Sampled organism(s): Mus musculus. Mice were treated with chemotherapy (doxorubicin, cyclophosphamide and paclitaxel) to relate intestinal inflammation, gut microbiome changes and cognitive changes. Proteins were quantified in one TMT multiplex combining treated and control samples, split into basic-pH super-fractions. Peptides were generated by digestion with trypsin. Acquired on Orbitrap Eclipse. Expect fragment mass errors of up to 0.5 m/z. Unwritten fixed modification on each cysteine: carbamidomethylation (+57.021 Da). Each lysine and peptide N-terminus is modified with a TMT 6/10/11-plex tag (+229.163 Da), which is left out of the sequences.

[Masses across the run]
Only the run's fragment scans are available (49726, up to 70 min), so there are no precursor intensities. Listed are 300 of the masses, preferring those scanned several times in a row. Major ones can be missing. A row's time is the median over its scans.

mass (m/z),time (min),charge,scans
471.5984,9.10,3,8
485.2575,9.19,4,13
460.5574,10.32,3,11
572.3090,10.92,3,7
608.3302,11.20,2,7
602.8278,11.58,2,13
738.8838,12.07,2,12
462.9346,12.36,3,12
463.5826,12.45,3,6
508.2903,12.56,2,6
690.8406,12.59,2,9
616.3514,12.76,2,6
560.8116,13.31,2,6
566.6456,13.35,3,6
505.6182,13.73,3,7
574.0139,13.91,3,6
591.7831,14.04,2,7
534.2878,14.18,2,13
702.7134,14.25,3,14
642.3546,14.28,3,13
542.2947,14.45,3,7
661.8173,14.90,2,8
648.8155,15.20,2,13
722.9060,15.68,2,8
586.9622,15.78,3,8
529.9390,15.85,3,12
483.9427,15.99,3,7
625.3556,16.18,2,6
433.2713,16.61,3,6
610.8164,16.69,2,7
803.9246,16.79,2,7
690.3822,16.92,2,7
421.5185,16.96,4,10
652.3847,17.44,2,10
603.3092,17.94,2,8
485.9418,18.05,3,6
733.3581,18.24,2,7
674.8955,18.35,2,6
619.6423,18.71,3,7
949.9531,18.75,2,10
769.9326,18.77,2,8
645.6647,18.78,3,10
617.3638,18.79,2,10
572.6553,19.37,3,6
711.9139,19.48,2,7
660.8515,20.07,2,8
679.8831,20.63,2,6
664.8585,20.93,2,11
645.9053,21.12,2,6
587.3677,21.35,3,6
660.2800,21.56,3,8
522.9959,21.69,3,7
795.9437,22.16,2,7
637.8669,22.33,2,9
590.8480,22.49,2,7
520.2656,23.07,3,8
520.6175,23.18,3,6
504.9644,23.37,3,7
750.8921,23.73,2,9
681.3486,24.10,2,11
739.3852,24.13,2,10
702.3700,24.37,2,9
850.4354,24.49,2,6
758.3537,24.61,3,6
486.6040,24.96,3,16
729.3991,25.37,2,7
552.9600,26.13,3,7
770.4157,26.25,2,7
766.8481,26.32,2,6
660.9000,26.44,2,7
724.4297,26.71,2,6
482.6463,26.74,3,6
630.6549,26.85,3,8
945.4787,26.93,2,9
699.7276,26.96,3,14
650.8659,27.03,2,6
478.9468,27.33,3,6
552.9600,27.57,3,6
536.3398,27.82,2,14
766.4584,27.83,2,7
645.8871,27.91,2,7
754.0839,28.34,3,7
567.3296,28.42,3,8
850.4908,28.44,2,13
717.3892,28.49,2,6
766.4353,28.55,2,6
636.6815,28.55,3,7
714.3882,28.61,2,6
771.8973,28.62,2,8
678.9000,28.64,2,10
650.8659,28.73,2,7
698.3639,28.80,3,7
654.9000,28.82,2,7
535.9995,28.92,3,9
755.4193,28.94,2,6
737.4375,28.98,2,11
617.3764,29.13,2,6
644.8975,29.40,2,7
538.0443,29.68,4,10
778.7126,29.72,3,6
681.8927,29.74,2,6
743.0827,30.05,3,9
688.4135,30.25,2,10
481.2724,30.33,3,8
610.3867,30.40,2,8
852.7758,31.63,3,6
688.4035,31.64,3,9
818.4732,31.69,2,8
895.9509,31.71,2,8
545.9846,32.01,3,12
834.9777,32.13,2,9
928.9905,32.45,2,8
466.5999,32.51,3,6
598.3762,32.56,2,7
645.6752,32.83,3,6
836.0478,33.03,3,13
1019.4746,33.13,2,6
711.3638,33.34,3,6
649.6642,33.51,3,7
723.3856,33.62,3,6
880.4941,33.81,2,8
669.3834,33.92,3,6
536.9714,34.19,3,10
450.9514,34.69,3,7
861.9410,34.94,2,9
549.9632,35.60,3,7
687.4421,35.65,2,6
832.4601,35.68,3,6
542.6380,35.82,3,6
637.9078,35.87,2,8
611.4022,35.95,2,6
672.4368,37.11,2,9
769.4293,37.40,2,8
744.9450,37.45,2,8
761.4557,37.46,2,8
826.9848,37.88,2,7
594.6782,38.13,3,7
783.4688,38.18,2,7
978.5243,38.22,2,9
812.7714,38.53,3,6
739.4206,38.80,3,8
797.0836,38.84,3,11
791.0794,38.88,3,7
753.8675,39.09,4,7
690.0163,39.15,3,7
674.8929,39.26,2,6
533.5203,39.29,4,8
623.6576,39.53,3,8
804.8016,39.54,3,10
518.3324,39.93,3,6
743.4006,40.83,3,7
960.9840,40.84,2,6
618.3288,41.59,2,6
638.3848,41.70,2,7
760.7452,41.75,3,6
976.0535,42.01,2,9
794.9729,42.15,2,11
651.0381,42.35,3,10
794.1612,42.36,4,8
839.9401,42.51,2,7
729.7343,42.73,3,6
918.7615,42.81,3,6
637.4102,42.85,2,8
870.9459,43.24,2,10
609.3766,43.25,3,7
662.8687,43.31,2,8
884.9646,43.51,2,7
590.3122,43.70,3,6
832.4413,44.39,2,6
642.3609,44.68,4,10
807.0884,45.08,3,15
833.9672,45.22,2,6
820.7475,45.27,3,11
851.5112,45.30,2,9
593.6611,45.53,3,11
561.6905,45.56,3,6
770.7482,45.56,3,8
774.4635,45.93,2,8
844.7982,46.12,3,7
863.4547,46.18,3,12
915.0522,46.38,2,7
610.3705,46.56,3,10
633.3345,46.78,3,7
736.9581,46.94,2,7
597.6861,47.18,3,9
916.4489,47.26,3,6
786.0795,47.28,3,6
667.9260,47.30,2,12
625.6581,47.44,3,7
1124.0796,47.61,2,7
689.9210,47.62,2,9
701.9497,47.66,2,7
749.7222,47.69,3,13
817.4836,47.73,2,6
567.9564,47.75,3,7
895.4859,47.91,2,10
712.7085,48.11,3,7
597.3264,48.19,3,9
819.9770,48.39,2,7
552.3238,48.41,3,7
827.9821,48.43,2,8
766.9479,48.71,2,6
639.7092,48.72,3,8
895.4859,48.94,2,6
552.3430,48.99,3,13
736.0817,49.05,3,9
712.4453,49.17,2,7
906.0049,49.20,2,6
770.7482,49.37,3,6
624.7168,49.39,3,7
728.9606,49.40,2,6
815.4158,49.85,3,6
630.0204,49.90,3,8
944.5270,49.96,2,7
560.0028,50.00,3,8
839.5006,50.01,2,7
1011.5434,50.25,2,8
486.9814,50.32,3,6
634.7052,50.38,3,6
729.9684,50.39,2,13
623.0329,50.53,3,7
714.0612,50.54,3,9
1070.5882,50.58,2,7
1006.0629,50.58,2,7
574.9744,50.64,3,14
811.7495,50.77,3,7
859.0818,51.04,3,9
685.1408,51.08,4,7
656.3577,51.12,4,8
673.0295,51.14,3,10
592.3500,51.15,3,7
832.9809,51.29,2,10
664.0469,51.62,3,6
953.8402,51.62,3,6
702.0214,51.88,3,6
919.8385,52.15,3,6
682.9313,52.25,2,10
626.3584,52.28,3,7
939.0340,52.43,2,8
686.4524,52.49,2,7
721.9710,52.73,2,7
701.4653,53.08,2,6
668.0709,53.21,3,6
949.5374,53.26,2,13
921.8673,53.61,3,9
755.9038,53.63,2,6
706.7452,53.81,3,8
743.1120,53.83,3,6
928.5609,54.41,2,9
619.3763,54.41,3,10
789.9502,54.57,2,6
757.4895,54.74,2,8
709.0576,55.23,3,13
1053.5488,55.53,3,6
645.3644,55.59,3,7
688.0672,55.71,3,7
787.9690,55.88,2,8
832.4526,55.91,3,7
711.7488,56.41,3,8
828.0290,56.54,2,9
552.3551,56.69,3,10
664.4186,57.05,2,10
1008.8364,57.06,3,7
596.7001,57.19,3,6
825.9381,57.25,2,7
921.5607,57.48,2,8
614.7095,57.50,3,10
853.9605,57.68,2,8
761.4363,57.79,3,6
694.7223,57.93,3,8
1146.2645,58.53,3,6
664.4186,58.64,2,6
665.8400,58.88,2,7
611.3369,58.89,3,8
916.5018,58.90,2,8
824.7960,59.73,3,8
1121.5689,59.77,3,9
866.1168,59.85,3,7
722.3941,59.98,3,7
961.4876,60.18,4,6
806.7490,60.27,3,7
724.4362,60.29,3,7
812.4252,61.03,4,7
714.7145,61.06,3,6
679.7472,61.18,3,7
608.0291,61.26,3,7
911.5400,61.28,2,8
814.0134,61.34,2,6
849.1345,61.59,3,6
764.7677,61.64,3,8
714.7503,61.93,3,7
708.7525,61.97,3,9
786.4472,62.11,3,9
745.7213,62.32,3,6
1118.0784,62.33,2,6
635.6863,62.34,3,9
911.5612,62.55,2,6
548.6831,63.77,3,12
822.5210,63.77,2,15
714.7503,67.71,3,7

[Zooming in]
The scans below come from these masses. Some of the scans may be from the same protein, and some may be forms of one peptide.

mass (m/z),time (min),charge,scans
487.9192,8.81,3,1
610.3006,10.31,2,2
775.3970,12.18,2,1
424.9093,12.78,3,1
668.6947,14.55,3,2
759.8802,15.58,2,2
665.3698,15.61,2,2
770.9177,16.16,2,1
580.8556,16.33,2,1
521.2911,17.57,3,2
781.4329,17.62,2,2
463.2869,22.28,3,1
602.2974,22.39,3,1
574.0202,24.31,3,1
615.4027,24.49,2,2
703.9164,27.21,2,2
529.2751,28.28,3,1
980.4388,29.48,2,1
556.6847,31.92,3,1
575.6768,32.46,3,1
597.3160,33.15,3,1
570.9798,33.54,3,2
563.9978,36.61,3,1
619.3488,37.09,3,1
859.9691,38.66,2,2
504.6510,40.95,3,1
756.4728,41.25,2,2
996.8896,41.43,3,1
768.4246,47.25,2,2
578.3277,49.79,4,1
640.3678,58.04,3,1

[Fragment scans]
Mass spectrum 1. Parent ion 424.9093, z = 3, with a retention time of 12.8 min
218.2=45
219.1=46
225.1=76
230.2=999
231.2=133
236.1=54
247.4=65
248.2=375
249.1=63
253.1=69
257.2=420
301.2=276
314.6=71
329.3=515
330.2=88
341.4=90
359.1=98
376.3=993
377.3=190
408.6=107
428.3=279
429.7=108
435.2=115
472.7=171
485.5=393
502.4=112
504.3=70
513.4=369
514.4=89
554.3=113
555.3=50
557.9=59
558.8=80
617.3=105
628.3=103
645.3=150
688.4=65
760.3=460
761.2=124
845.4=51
Top hit: VVGCDHK (confidence 0.99)
Source protein: Papilin (Papln, Q9EPX2)
Labelled peaks:
- 257.2: y2^2
- 301.2: a1
- 329.3: b1
- 376.3: y1
- 377.3: y1 13C
- 428.3: b2
- 472.7: y6^2
- 485.5: b3
- 513.4: y2
- 514.4: y2 13C
- 628.3: y3
- 645.3: b4
- 760.3: b5
- 761.2: b5 13C
- 845.4: y5

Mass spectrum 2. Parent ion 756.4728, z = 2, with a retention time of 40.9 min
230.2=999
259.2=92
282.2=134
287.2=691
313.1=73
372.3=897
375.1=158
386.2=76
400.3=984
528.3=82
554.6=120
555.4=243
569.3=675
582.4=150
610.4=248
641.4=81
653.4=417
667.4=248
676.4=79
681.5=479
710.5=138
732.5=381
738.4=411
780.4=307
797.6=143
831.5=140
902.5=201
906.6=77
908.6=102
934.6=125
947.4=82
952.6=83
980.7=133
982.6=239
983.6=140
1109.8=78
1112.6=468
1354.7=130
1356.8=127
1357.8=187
Top hit: GLPLAVKPVC (confidence 0.99)
Source protein: Dihydropyrimidine dehydrogenase [NADP(+)] (Dpyd, Q8CHR6)
Labelled peaks:
- 259.2: a1
- 287.2: b1
- 372.3: a2
- 375.1: y3
- 400.3: b2
- 569.3: b7^2
- 582.4: a4
- 610.4: b4
- 667.4: b9^2
- 681.5: b5
- 732.5: y4
- 780.4: b6
- 831.5: y5
- 902.5: y6
- 1109.8: a7
- 1112.6: y8

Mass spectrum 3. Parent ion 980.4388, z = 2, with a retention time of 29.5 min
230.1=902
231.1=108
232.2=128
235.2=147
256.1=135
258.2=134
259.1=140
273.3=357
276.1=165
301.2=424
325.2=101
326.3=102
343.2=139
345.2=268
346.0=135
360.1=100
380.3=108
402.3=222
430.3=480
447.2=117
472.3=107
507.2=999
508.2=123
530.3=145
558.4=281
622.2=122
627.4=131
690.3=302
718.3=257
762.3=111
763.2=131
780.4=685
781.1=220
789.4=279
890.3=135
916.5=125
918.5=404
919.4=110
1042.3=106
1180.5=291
Top hit: AEQCAEFDGTDFQGR (confidence 0.99)
Source protein: Papilin (Papln, Q9EPX2)
Labelled peaks:
- 232.2: y2
- 273.3: a1
- 301.2: b1
- 343.2: y3-17
- 360.1: y3
- 402.3: a2
- 430.3: b2
- 507.2: y4
- 508.2: y4 13C
- 530.3: a3
- 558.4: b3
- 622.2: y5 or y11^2
- 690.3: a4
- 718.3: b4
- 780.4: y7
- 789.4: b5
- 918.5: b6
- 919.4: b6 13C
- 1042.3: y9
- 1180.5: b8

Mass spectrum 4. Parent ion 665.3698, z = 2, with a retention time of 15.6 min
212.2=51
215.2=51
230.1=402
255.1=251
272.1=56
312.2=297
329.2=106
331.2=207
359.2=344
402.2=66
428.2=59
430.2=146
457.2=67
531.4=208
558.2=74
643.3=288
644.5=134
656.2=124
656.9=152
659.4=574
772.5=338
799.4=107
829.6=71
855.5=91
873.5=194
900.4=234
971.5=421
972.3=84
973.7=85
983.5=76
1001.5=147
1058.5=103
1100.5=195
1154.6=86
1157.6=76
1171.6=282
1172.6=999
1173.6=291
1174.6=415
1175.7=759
Top hit: EATQITQGPR (confidence 0.99)
Source protein: Neural cell adhesion molecule L1 (L1cam, P11627)
Labelled peaks:
- 255.1: y2-17
- 272.1: y2
- 312.2: y3-17
- 329.2: y3
- 331.2: a1
- 359.2: b1
- 402.2: a2
- 430.2: b2
- 457.2: y4
- 531.4: b3
- 558.2: y5
- 656.2: precursor-18^2
- 659.4: b4
- 772.5: b5
- 799.4: y7
- 855.5: b6-18
- 873.5: b6
- 900.4: y8
- 971.5: y9
- 972.3: y9 13C
- 983.5: b7-18
- 1001.5: b7
- 1058.5: b8

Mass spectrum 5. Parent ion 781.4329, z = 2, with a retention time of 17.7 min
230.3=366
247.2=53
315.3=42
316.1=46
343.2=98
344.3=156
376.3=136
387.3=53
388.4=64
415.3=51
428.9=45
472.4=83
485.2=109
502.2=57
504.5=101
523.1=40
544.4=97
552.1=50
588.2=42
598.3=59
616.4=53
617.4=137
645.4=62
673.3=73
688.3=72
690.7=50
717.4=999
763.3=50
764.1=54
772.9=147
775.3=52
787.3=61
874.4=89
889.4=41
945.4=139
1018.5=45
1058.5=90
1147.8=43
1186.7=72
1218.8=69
Top hit: NAEENSAIQK (confidence 0.99)
Source protein: Mannose-binding protein C (Mbl2, P41317)
Labelled peaks:
- 316.1: a1
- 344.3: b1
- 376.3: y1
- 387.3: a2
- 388.4: y5^2
- 415.3: b2
- 504.5: y2
- 544.4: b3
- 617.4: y3
- 645.4: a4
- 673.3: b4
- 688.3: y4
- 775.3: y5
- 787.3: b5
- 874.4: b6
- 889.4: y6
- 945.4: b7
- 1018.5: y7
- 1058.5: b8
- 1186.7: b9
- 1218.8: y9

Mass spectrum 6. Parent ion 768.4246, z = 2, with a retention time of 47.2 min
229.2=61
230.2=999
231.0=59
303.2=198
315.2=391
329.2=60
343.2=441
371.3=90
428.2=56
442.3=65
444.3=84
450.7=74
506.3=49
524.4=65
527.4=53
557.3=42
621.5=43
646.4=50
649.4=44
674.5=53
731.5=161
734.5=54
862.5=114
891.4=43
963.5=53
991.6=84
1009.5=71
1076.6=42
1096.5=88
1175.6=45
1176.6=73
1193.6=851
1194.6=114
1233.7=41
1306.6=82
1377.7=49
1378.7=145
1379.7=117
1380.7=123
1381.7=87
Top hit: LPSFGPYLEQR (confidence 0.99)
Source protein: Dihydropyrimidine dehydrogenase [NADP(+)] (Dpyd, Q8CHR6)
Labelled peaks:
- 303.2: y2
- 315.2: a1
- 343.2: b1
- 527.4: b3
- 646.4: a4
- 674.5: b4
- 731.5: b5
- 862.5: y7
- 963.5: a7
- 991.6: b7
- 1009.5: y8
- 1076.6: a8
- 1096.5: y9
- 1175.6: y10-18
- 1176.6: y10-17
- 1193.6: y10
- 1194.6: y10 13C
- 1233.7: b9

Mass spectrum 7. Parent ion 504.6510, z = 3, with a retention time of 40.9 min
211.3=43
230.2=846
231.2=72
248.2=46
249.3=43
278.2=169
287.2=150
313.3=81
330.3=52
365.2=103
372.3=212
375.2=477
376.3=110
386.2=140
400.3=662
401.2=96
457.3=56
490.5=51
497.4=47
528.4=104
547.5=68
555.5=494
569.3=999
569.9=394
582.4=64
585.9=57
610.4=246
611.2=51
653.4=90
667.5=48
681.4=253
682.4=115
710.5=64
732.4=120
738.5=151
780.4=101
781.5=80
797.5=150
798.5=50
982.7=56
The same neutral mass as scan 2, at another charge and at about the same time. The peaks in common include that scan's b2, b4, b5, b6, b7^2, b9^2, y3 and y4.
Top hit: GLPLAVKPVC (confidence 0.99)
Source protein: Dihydropyrimidine dehydrogenase [NADP(+)] (Dpyd, Q8CHR6)
Labelled peaks:
- 278.2: y2
- 287.2: b1
- 372.3: a2
- 375.2: y3
- 376.3: y3 13C
- 400.3: b2
- 401.2: b2 13C
- 497.4: b3
- 569.3: b7^2
- 582.4: a4
- 610.4: b4
- 611.2: b4 13C
- 667.5: b9^2
- 681.4: b5
- 682.4: b5 13C
- 732.4: y4
- 780.4: b6

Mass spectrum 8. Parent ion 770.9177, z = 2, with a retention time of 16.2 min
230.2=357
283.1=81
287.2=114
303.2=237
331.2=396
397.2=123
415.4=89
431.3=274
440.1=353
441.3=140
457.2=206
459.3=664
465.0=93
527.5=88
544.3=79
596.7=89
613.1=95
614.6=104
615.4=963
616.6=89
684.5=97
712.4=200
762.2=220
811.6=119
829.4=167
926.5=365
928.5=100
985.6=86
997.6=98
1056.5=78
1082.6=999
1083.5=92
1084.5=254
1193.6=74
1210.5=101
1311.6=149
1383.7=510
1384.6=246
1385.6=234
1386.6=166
Top hit: TQPGVVDASPGQR (confidence 0.99)
Source protein: Papilin (Papln, Q9EPX2)
Labelled peaks:
- 303.2: y2 or a1
- 331.2: b1
- 415.4: y8^2
- 431.3: a2
- 457.2: y4
- 459.3: b2
- 465.0: y9^2
- 544.3: y5
- 615.4: y6
- 616.6: y6 13C
- 684.5: a5
- 712.4: b5
- 762.2: precursor-18^2
- 811.6: b6
- 829.4: y8
- 926.5: b7
- 928.5: y9
- 985.6: y10
- 997.6: b8
- 1056.5: a9
- 1082.6: y11
- 1083.5: y11 13C
- 1084.5: b9
- 1193.6: y12-17
- 1210.5: y12

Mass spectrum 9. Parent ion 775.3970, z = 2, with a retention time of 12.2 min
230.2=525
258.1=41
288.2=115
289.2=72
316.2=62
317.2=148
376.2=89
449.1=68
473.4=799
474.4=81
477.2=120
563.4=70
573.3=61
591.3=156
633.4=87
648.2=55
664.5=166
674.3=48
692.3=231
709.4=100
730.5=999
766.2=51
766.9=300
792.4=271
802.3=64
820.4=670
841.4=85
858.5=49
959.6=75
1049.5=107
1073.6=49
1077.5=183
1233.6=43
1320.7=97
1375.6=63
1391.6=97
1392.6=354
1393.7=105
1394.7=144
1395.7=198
Top hit: SCNTQPCPK (confidence 0.99)
Source protein: Papilin (Papln, Q9EPX2)
Labelled peaks:
- 317.2: b1
- 376.2: y1
- 449.1: a2
- 473.4: y2
- 474.4: y2 13C
- 477.2: b2
- 563.4: a3
- 573.3: b3-18
- 591.3: b3
- 633.4: y3
- 674.3: b4-18
- 692.3: b4
- 730.5: y4
- 792.4: a5
- 802.3: b5-18
- 820.4: b5
- 841.4: y5-17
- 858.5: y5
- 959.6: y6
- 1049.5: a7
- 1073.6: y7
- 1077.5: b7
- 1233.6: y8

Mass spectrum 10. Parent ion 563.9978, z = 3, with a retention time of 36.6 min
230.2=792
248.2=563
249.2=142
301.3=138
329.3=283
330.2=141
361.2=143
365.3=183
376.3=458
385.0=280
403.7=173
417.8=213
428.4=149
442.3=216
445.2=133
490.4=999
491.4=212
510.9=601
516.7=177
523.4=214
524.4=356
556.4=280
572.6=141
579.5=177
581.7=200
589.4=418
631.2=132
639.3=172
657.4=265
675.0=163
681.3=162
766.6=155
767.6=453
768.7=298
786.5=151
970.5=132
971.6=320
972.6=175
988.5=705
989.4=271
Top hit: VLNTESDLVNK (confidence 0.99)
Source protein: Sulfhydryl oxidase 1 (Qsox1, Q8BND5)
Labelled peaks:
- 301.3: a1
- 329.3: b1
- 376.3: y1
- 428.4: b6-18^2
- 442.3: b2
- 490.4: y2
- 491.4: y2 13C
- 556.4: b3
- 589.4: y3
- 639.3: b4-18
- 657.4: b4
- 681.3: y10^2
- 786.5: b5
- 970.5: b7-18
- 988.5: b7
- 989.4: b7 13C

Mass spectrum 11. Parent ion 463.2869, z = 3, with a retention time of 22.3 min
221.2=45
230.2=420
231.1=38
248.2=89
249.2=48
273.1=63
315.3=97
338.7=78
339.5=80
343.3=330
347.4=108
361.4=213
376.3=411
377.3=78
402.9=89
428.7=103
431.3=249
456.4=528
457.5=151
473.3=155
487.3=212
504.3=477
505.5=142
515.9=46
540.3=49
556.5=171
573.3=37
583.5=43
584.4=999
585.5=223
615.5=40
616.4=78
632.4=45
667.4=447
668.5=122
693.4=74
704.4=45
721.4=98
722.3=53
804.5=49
Top hit: LLQHYQK (confidence 0.99)
Source protein: Cathepsin W (Ctsw, P56203)
Labelled peaks:
- 315.3: a1
- 343.3: b1
- 361.4: b4^2
- 376.3: y1
- 377.3: y1 13C
- 402.9: y4^2
- 456.4: b2
- 457.5: b2 13C
- 487.3: y2-17
- 504.3: y2
- 505.5: y2 13C
- 556.5: a3
- 584.4: b3
- 585.5: b3 13C
- 667.4: y3
- 668.5: y3 13C
- 704.4: b4-17
- 721.4: b4
- 722.3: b4 13C
- 804.5: y4

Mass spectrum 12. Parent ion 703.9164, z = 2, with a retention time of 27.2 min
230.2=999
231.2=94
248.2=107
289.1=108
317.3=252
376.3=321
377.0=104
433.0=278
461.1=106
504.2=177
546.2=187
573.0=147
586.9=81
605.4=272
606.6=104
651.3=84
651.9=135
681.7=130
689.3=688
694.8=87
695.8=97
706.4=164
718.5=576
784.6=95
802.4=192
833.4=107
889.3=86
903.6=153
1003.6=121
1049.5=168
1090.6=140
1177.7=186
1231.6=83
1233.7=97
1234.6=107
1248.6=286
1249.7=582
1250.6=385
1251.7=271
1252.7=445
Top hit: SSGLDITQK (confidence 0.99)
Source protein: Thioredoxin reductase 3 (Txnrd3, Q99MD6)
Labelled peaks:
- 317.3: b1
- 376.3: y1 or a2
- 461.1: b3
- 605.4: y3
- 689.3: b5
- 694.8: precursor-18^2
- 718.5: y4
- 802.4: b6
- 833.4: y5
- 903.6: b7
- 1003.6: y7
- 1090.6: y8

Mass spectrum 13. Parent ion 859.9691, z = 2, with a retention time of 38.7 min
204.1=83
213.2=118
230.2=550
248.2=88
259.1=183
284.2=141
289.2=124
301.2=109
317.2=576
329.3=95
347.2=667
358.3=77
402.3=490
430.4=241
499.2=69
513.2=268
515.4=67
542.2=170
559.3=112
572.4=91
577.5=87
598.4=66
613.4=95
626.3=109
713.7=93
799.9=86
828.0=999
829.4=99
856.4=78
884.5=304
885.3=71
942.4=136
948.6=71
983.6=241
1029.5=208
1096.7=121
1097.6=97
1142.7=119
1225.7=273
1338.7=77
Top hit: SIM(+15.99)ISGNVLPDATR (confidence 0.99)
Source protein: Galectin-9 (Lgals9, O08573)
Labelled peaks:
- 259.1: y2-17
- 289.2: a1
- 317.2: b1
- 329.3: y3-18
- 347.2: y3
- 402.3: a2
- 430.4: b2
- 515.4: y10^2
- 542.2: y5-17
- 559.3: y5 or b3-18
- 577.5: b3
- 942.4: y9
- 948.6: b7
- 1029.5: y10
- 1142.7: y11 or b9-18

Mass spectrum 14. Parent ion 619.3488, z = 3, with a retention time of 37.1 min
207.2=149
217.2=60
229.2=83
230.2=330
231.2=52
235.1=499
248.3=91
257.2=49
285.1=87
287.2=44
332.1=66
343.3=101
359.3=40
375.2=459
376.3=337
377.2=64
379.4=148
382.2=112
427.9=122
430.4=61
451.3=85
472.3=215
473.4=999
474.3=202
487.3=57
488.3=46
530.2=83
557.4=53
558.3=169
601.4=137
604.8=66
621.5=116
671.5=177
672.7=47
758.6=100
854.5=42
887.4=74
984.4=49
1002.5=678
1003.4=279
Top hit: LSGALSEDPHFPK (confidence 0.99)
Source protein: Sulfhydryl oxidase 1 (Qsox1, Q8BND5)
Labelled peaks:
- 343.3: b1
- 359.3: y1-17
- 376.3: y1
- 377.2: y1 13C
- 379.4: y4^2
- 427.9: y5^2 or y9-18^3
- 430.4: b2
- 473.4: y2
- 474.3: y2 13C
- 487.3: b3
- 558.3: b4
- 671.5: b5
- 758.6: b6
- 854.5: y5
- 887.4: b7
- 984.4: b8-18
- 1002.5: b8
- 1003.4: b8 13C

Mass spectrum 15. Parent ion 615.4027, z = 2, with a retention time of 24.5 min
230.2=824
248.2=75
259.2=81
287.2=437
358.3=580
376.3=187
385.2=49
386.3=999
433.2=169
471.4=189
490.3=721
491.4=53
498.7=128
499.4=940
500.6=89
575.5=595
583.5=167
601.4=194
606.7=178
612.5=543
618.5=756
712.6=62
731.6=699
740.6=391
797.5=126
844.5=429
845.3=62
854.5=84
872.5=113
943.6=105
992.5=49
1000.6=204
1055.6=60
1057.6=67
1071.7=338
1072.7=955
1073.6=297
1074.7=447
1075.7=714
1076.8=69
Top hit: GVIIQGGK (confidence 0.99)
Source protein: Neuropilin-1 (Nrp1, P97333)
Labelled peaks:
- 259.2: a1
- 287.2: b1
- 358.3: a2
- 376.3: y1
- 386.3: b2
- 433.2: y2
- 471.4: a3
- 490.3: y3
- 491.4: y3 13C
- 499.4: b3
- 601.4: y4-17
- 606.7: precursor-18^2
- 612.5: b4
- 618.5: y4
- 712.6: a5
- 731.6: y5
- 740.6: b5
- 797.5: b6
- 844.5: y6
- 854.5: b7
- 943.6: y7

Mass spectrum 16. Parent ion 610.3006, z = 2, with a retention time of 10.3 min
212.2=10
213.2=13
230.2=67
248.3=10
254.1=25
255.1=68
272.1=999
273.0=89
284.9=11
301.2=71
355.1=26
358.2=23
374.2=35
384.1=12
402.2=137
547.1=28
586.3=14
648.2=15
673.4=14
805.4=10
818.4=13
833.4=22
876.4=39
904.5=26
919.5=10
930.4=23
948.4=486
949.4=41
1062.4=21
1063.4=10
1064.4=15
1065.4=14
Top hit: ATPSSCDPR (confidence 0.99)
Source protein: Cathepsin W (Ctsw, P56203)
Labelled peaks:
- 254.1: y2-18
- 255.1: y2-17
- 272.1: y2
- 301.2: b1
- 374.2: a2
- 402.2: b2
- 547.1: y4
- 586.3: b4
- 673.4: b5
- 833.4: b6
- 930.4: b7-18
- 948.4: b7
- 949.4: b7 13C

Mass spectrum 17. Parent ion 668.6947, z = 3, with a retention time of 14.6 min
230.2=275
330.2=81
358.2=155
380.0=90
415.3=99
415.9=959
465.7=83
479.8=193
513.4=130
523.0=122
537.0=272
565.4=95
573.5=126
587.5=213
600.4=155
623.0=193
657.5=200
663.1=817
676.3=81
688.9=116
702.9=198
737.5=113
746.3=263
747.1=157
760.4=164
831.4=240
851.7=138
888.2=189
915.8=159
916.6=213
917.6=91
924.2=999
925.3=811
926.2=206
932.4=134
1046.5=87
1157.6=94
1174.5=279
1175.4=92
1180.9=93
Top hit: QKDQNTACSPLQR (confidence 0.99)
Source protein: Dihydropyrimidine dehydrogenase [NADP(+)] (Dpyd, Q8CHR6)
Labelled peaks:
- 330.2: a1
- 358.2: b1
- 415.9: b3^2 or y7^2
- 479.8: b4^2
- 513.4: y4
- 537.0: b5^2
- 587.5: b6^2
- 600.4: y5
- 623.0: b7^2
- 702.9: b8^2
- 737.5: b9-18^2
- 746.3: b9^2
- 760.4: y6
- 831.4: y7
- 851.7: b11^2
- 915.8: b12^2
- 932.4: y8
- 1046.5: y9
- 1174.5: y10
- 1175.4: y10 13C

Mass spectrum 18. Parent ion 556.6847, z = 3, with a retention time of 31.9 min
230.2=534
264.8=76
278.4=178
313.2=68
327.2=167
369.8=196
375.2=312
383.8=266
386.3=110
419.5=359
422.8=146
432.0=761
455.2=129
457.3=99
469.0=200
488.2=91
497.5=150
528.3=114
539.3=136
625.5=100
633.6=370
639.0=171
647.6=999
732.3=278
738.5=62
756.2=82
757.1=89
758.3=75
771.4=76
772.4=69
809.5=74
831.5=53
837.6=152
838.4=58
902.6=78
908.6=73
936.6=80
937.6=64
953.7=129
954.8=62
Against scan 7, this peptide measures about 156.10 Da heavier. Shared peaks include scan 7's y3. Moved by the same mass, divided by the ion's charge: scan 7's b5 to 837.6 (b6 here), b6 to 936.6 (b7 here), b7^2 to 647.6 (b8^2 here).
Top hit: RGLPLAVKPVC (confidence 0.99)
Source protein: Dihydropyrimidine dehydrogenase [NADP(+)] (Dpyd, Q8CHR6)
Labelled peaks:
- 327.2: b4^2
- 375.2: y3
- 383.8: b5^2
- 386.3: b1
- 419.5: b6^2
- 432.0: b8^3
- 469.0: b7^2
- 497.5: b10^3
- 528.3: a3
- 539.3: b3-17
- 647.6: b8^2
- 831.5: y5
- 837.6: b6
- 838.4: b6 13C
- 902.6: y6
- 936.6: b7

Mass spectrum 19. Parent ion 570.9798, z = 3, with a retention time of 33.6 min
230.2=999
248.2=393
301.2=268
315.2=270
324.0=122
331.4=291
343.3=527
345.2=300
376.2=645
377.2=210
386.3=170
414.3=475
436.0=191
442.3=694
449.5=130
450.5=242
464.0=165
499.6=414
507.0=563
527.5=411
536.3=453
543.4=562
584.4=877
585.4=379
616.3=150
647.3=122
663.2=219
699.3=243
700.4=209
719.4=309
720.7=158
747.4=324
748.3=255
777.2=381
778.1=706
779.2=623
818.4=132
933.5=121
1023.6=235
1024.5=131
Top hit: ALLGYADNQCK (confidence 0.90)
Source protein: Glyoxalase domain-containing protein 4 (Glod4, Q9CPV4)
Labelled peaks:
- 301.2: b1
- 376.2: y1
- 377.2: y1 13C
- 386.3: a2
- 414.3: b2
- 527.5: b3
- 536.3: y2
- 584.4: b4
- 585.4: b4 13C
- 647.3: y3-17
- 747.4: b5
- 818.4: b6
- 933.5: b7

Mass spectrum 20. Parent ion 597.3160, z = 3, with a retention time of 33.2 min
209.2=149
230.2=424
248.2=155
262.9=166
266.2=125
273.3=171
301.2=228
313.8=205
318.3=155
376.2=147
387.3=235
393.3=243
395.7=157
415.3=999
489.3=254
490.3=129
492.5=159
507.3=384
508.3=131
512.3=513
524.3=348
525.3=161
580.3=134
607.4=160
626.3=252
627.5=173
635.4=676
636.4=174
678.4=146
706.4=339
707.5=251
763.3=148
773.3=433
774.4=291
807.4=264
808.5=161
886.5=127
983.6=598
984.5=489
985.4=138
Top hit: YNQATPIFHQWR (confidence 0.99)
Source protein: Vasodilator-stimulated phosphoprotein (Vasp, P70460)
Labelled peaks:
- 313.8: y4^2
- 318.3: b3^2
- 387.3: y5^2
- 393.3: b1
- 489.3: y3
- 492.5: y7^2
- 507.3: b2
- 508.3: b2 13C
- 607.4: a3
- 626.3: y4
- 635.4: b3
- 636.4: b3 13C
- 678.4: a4
- 706.4: b4
- 773.3: y5
- 807.4: b5
- 886.5: y6
- 983.6: y7

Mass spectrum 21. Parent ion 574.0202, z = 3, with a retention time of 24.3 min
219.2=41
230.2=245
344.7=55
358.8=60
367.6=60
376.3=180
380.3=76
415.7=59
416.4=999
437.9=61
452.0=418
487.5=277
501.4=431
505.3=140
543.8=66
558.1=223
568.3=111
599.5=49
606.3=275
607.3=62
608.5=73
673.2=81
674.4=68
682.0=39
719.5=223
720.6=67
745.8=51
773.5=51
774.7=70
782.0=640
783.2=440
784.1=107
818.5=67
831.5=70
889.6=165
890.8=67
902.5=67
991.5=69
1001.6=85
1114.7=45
Top hit: KEDAVLTEK (confidence 0.99)
Source protein: Sulfhydryl oxidase 1 (Qsox1, Q8BND5)
Labelled peaks:
- 358.8: b2^2
- 376.3: y1
- 416.4: b3^2
- 452.0: b4^2
- 501.4: b5^2
- 505.3: y2
- 558.1: b6^2
- 568.3: precursor-18^3
- 599.5: b7-18^2
- 606.3: y3
- 607.3: y3 13C
- 608.5: b7^2
- 673.2: b8^2
- 719.5: y4
- 720.6: y4 13C
- 818.5: y5
- 831.5: b3
- 889.6: y6
- 890.8: y6 13C
- 902.5: b4
- 1001.6: b5
- 1114.7: b6

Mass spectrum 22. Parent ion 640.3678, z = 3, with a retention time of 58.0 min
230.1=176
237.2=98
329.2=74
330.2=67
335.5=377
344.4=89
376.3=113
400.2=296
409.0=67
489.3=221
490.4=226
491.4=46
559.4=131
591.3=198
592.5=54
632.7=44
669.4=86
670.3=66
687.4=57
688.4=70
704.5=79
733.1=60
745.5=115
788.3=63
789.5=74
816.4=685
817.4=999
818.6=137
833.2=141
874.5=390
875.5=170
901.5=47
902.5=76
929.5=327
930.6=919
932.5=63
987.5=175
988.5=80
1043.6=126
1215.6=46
Top hit: TLDWEIVELTNK (confidence 0.99)
Source protein: Tight junction-associated protein 1 (Tjap1, Q9DCD5)
Labelled peaks:
- 376.3: y1
- 490.4: y2
- 491.4: y2 13C
- 559.4: b3
- 591.3: y3
- 592.5: y3 13C
- 687.4: y4-17
- 704.5: y4
- 745.5: b4
- 816.4: y5-17
- 874.5: b5
- 875.5: b5 13C
- 932.5: y6
- 987.5: b6
- 988.5: b6 13C
- 1215.6: b8

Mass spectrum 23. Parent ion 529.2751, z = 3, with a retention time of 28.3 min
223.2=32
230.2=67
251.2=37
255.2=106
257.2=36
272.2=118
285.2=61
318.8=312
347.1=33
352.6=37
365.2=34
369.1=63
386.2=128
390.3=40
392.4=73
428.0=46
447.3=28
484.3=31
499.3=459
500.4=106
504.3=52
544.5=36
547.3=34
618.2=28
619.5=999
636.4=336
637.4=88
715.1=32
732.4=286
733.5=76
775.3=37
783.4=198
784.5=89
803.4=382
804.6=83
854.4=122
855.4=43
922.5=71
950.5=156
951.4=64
Top hit: CGGDIAFHLNPR (confidence 0.99)
Source protein: Galectin-9 (Lgals9, O08573)
Labelled peaks:
- 255.2: y2-17
- 272.2: y2
- 318.8: y5^2
- 386.2: y3
- 390.3: b1
- 392.4: y6^2
- 428.0: y7^2
- 447.3: b2
- 484.3: y8^2
- 499.3: y4
- 500.4: y4 13C
- 504.3: b3
- 544.5: b8^2
- 636.4: y5
- 637.4: y5 13C
- 732.4: b5
- 733.5: b5 13C
- 783.4: y6
- 784.5: y6 13C
- 803.4: b6
- 804.6: b6 13C
- 854.4: y7
- 855.4: y7 13C
- 950.5: b7
- 951.4: b7 13C

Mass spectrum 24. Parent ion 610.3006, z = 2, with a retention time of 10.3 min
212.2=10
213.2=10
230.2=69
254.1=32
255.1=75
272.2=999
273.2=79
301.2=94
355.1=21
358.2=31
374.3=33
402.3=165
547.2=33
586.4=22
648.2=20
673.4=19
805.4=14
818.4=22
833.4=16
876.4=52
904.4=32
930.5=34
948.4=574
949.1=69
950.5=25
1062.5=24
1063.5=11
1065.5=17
Same precursor as scan 16 and at about the same time. Recurring here: that scan's b1, b2, b4, b5, b6, b7, y2 and y4.
Top hit: ATPSSCDPR (confidence 0.99)
Source protein: Cathepsin W (Ctsw, P56203)
Labelled peaks:
- 254.1: y2-18
- 255.1: y2-17
- 272.2: y2
- 301.2: b1
- 374.3: a2
- 402.3: b2
- 547.2: y4
- 586.4: b4
- 673.4: b5
- 818.4: y7
- 833.4: b6
- 930.5: b7-18
- 948.4: b7

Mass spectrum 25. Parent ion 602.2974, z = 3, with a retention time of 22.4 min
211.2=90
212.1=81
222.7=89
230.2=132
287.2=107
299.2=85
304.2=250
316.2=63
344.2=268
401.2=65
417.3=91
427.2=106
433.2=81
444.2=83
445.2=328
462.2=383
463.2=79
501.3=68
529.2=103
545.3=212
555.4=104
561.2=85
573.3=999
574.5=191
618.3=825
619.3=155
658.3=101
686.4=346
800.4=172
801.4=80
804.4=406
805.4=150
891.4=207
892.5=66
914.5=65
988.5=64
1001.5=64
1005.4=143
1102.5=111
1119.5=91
Top hit: NTQINNSWGQEER (confidence 0.99)
Source protein: Galectin-9 (Lgals9, O08573)
Labelled peaks:
- 287.2: b3^2 or y2-17
- 304.2: y2
- 316.2: a1
- 344.2: b1
- 417.3: a2
- 427.2: b2-18
- 433.2: y3
- 445.2: b2
- 501.3: b7^2
- 545.3: a3
- 555.4: b3-18
- 561.2: y4
- 573.3: b3
- 574.5: b3 13C
- 618.3: y5
- 619.3: y5 13C
- 686.4: b4
- 800.4: b5
- 801.4: b5 13C
- 804.4: y6
- 805.4: y6 13C
- 891.4: y7
- 892.5: y7 13C
- 914.5: b6
- 988.5: y8-17
- 1001.5: b7
- 1005.4: y8
- 1102.5: y9-17
- 1119.5: y9

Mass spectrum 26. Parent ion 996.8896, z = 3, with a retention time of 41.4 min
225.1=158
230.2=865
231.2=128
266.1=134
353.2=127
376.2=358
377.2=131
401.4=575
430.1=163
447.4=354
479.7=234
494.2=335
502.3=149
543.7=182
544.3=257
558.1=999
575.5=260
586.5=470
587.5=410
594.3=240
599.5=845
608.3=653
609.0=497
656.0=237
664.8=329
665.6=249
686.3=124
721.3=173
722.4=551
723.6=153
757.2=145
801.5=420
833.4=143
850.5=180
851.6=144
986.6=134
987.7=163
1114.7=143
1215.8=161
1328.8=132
Top hit: KVDGQQTIIACIESHQFQAK (confidence 0.99)
Source protein: F-actin-capping protein subunit alpha-2 (Capza2, P47754)
Labelled peaks:
- 376.2: y1
- 377.2: y1 13C
- 401.4: b3^2
- 430.1: b4^2
- 447.4: y2
- 494.2: y6^2 or b5^2
- 558.1: b6^2
- 575.5: y3
- 608.3: b7^2
- 664.8: b8^2
- 721.3: b9^2
- 722.4: y4
- 723.6: y4 13C
- 757.2: b10^2
- 801.5: b3
- 833.4: y5-17
- 850.5: y5
- 986.6: b5
- 987.7: y6
- 1114.7: b6
- 1215.8: b7
- 1328.8: b8

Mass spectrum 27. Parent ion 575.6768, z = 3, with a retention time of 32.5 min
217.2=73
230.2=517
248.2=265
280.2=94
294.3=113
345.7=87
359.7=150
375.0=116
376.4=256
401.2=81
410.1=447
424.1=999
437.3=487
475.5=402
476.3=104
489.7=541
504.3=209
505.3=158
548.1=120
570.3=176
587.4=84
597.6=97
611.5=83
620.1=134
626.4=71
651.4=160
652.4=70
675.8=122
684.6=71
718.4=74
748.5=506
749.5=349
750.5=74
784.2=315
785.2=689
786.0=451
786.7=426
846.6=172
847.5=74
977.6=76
Top hit: KMQMPFQK (confidence 0.99)
Source protein: Galectin-9 (Lgals9, O08573)
Labelled peaks:
- 294.3: b1^2
- 359.7: b2^2
- 375.0: y4^2
- 376.4: y1
- 424.1: b3^2
- 489.7: b4^2
- 504.3: y2
- 587.4: b1
- 611.5: b6^2
- 651.4: y3
- 652.4: y3 13C
- 675.8: b7^2
- 718.4: b2
- 748.5: y4
- 846.6: b3
- 847.5: b3 13C
- 977.6: b4

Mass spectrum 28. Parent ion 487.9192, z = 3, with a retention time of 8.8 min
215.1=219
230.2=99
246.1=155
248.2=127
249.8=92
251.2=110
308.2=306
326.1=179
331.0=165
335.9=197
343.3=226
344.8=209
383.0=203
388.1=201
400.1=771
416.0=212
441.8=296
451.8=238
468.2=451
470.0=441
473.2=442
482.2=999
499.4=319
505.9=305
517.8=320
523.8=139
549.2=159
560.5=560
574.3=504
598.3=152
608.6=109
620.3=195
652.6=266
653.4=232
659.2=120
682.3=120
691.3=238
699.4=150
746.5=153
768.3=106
Top hit: RDGGTSCVGPAR (confidence 0.99)
Source protein: Papilin (Papln, Q9EPX2)
Labelled peaks:
- 246.1: y2
- 251.2: b2^2
- 308.2: b4^2
- 343.3: y3
- 400.1: y4
- 473.2: a2 or b7-18^2
- 499.4: y5
- 560.5: b9^2
- 598.3: b4-17
- 659.2: y6
- 699.4: b5-17
- 746.5: y7

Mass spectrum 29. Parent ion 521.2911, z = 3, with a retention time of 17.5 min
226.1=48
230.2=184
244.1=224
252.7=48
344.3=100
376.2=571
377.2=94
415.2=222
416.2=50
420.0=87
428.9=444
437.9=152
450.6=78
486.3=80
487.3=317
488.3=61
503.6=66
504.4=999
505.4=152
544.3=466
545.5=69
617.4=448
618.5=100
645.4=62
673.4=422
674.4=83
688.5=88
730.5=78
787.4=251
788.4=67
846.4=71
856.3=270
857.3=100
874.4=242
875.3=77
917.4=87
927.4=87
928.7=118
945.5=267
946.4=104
The same neutral mass as scan 5, in a different charge state and at about the same time. Recurring here: scan 5's b4, b5, b6, b7, y1, y2, y3 and y4.
Top hit: NAEENSAIQK (confidence 0.99)
Source protein: Mannose-binding protein C (Mbl2, P41317)
Labelled peaks:
- 252.7: y2^2
- 344.3: b1
- 376.2: y1
- 377.2: y1 13C
- 415.2: b2
- 416.2: b2 13C
- 428.9: b6-18^2
- 437.9: b6^2
- 486.3: y2-18
- 487.3: y2-17
- 488.3: y2-17 13C
- 504.4: y2
- 505.4: y2 13C
- 544.3: b3
- 545.5: b3 13C
- 617.4: y3
- 618.5: y3 13C
- 645.4: a4
- 673.4: b4
- 674.4: b4 13C
- 688.5: y4
- 787.4: b5
- 788.4: b5 13C
- 874.4: b6
- 875.3: b6 13C
- 927.4: b7-18
- 945.5: b7
- 946.4: b7 13C

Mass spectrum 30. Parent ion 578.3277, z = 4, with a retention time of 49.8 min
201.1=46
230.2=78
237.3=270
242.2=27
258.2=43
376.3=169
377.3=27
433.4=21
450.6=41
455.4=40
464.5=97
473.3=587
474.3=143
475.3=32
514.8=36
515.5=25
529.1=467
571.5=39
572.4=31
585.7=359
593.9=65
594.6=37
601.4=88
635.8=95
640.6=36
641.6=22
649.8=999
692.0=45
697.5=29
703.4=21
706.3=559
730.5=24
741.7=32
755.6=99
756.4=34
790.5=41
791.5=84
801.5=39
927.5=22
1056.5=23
Top hit: LGTAMSHEIQLVAEGAPK (confidence 0.99)
Source protein: Neural cell adhesion molecule L1 (L1cam, P11627)
Labelled peaks:
- 237.3: y2^2
- 376.3: y1
- 377.3: y1 13C
- 464.5: b7^2
- 473.3: y2
- 474.3: y2 13C
- 529.1: b8^2
- 571.5: y9^2
- 572.4: b4
- 585.7: b9^2
- 601.4: y4
- 649.8: b10^2
- 703.4: b5
- 706.3: b11^2
- 730.5: y5
- 755.6: b12^2
- 790.5: b6
- 801.5: y6
- 927.5: b7
- 1056.5: b8

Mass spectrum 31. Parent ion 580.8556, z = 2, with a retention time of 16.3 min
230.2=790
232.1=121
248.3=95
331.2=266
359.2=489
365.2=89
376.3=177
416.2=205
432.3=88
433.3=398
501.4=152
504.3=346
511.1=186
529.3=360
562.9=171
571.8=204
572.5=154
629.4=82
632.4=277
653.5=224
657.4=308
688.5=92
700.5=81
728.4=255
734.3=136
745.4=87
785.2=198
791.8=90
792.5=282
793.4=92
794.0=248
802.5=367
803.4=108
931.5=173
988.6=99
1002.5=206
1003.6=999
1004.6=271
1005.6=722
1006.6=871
Top hit: EAANLGK (confidence 0.45)
Source protein: Thioredoxin reductase 3 (Txnrd3, Q99MD6), if the peptide is right
Labelled peaks:
- 331.2: a1
- 359.2: b1
- 376.3: y1
- 416.2: y2-17
- 433.3: y2
- 501.4: b3
- 571.8: precursor-18^2
- 700.5: a5
- 728.4: b5
- 802.5: y6
- 803.4: y6 13C

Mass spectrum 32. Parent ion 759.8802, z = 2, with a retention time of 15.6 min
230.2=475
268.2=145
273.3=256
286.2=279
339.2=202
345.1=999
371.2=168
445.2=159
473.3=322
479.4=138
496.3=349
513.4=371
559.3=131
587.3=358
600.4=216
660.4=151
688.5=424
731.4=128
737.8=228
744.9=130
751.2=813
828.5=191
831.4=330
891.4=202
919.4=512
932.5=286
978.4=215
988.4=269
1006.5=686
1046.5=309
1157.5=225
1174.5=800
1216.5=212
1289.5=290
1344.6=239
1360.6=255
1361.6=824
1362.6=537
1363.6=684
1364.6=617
Relative to scan 17, this peptide measures about 485.32 Da lighter. Recurring here: that scan's y4, y5, y7, y8, y9 and y10.
Top hit: DQNTACSPLQR (confidence 0.99)
Source protein: Dihydropyrimidine dehydrogenase [NADP(+)] (Dpyd, Q8CHR6)
Labelled peaks:
- 286.2: y2-17
- 345.1: b1
- 445.2: a2
- 473.3: b2
- 496.3: y4-17
- 513.4: y4
- 559.3: a3
- 587.3: b3
- 600.4: y5
- 660.4: a4
- 688.5: b4
- 731.4: a5
- 751.2: precursor-18^2
- 831.4: y7
- 919.4: b6
- 932.5: y8
- 978.4: a7
- 988.4: b7-18
- 1006.5: b7
- 1046.5: y9
- 1157.5: y10-17
- 1174.5: y10
- 1216.5: b9
- 1344.6: b10

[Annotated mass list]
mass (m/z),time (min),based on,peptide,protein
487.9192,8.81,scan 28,RDGGTSCVGPAR,Papln
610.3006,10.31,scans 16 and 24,ATPSSCDPR,Ctsw
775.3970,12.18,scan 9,SCNTQPCPK,Papln
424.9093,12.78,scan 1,VVGCDHK,Papln
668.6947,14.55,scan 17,QKDQNTACSPLQR,Dpyd
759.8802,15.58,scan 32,DQNTACSPLQR,Dpyd
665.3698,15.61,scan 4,EATQITQGPR,L1cam
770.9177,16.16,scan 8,TQPGVVDASPGQR,Papln
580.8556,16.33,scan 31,EAANLGK (only a guess),"Txnrd3, if the peptide is right"
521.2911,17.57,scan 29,NAEENSAIQK,Mbl2
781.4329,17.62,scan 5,NAEENSAIQK,Mbl2
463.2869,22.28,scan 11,LLQHYQK,Ctsw
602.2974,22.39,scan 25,NTQINNSWGQEER,Lgals9
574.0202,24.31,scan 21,KEDAVLTEK,Qsox1
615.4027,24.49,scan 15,GVIIQGGK,Nrp1
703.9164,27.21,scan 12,SSGLDITQK,Txnrd3
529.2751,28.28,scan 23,CGGDIAFHLNPR,Lgals9
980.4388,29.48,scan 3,AEQCAEFDGTDFQGR,Papln
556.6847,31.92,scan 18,RGLPLAVKPVC,Dpyd
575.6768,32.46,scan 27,KMQMPFQK,Lgals9
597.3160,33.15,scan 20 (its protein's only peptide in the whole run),YNQATPIFHQWR,Vasp (rests on one peptide)
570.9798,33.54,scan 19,ALLGYADNQCK,Glod4
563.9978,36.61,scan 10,VLNTESDLVNK,Qsox1
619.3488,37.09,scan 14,LSGALSEDPHFPK,Qsox1
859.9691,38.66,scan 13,SIM(+15.99)ISGNVLPDATR,Lgals9
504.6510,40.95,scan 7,GLPLAVKPVC,Dpyd
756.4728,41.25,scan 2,GLPLAVKPVC,Dpyd
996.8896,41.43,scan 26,KVDGQQTIIACIESHQFQAK,Capza2
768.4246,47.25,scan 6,LPSFGPYLEQR,Dpyd
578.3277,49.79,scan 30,LGTAMSHEIQLVAEGAPK,L1cam
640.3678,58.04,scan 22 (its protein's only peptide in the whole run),TLDWEIVELTNK,Tjap1 (rests on one peptide)

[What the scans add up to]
- Scans 1, 3, 8, 9 and 28: 5 peptides of Papilin (Papln, Q9EPX2). These scans cover residues 59-70, 89-103, 157-163, 355-363 and 1048-1060 of its 1280 residues.
- Scans 2, 6, 7, 17, 18 and 32: 5 peptides of Dihydropyrimidine dehydrogenase [NADP(+)] (Dpyd, Q8CHR6). These scans cover residues 876-886, 897-909 and 1015-1025 of its 1025 residues.
- Scans 4 and 30: 2 peptides of Neural cell adhesion molecule L1 (L1cam, P11627). These scans cover residues 119-136 and 515-524 of its 1260 residues.
- Scans 10, 14 and 21: 3 peptides of Sulfhydryl oxidase 1 (Qsox1, Q8BND5). These scans cover residues 221-231, 382-390 and 491-503 of its 748 residues.
- Scans 11, 16 and 24: 2 peptides of Cathepsin W (Ctsw, P56203). These scans cover residues 266-272 and 277-285 of its 371 residues.
- Scans 13, 23, 25 and 27: 4 peptides of Galectin-9 (Lgals9, O08573). These scans cover residues 87-94, 238-251, 258-269 and 278-290 of its 353 residues.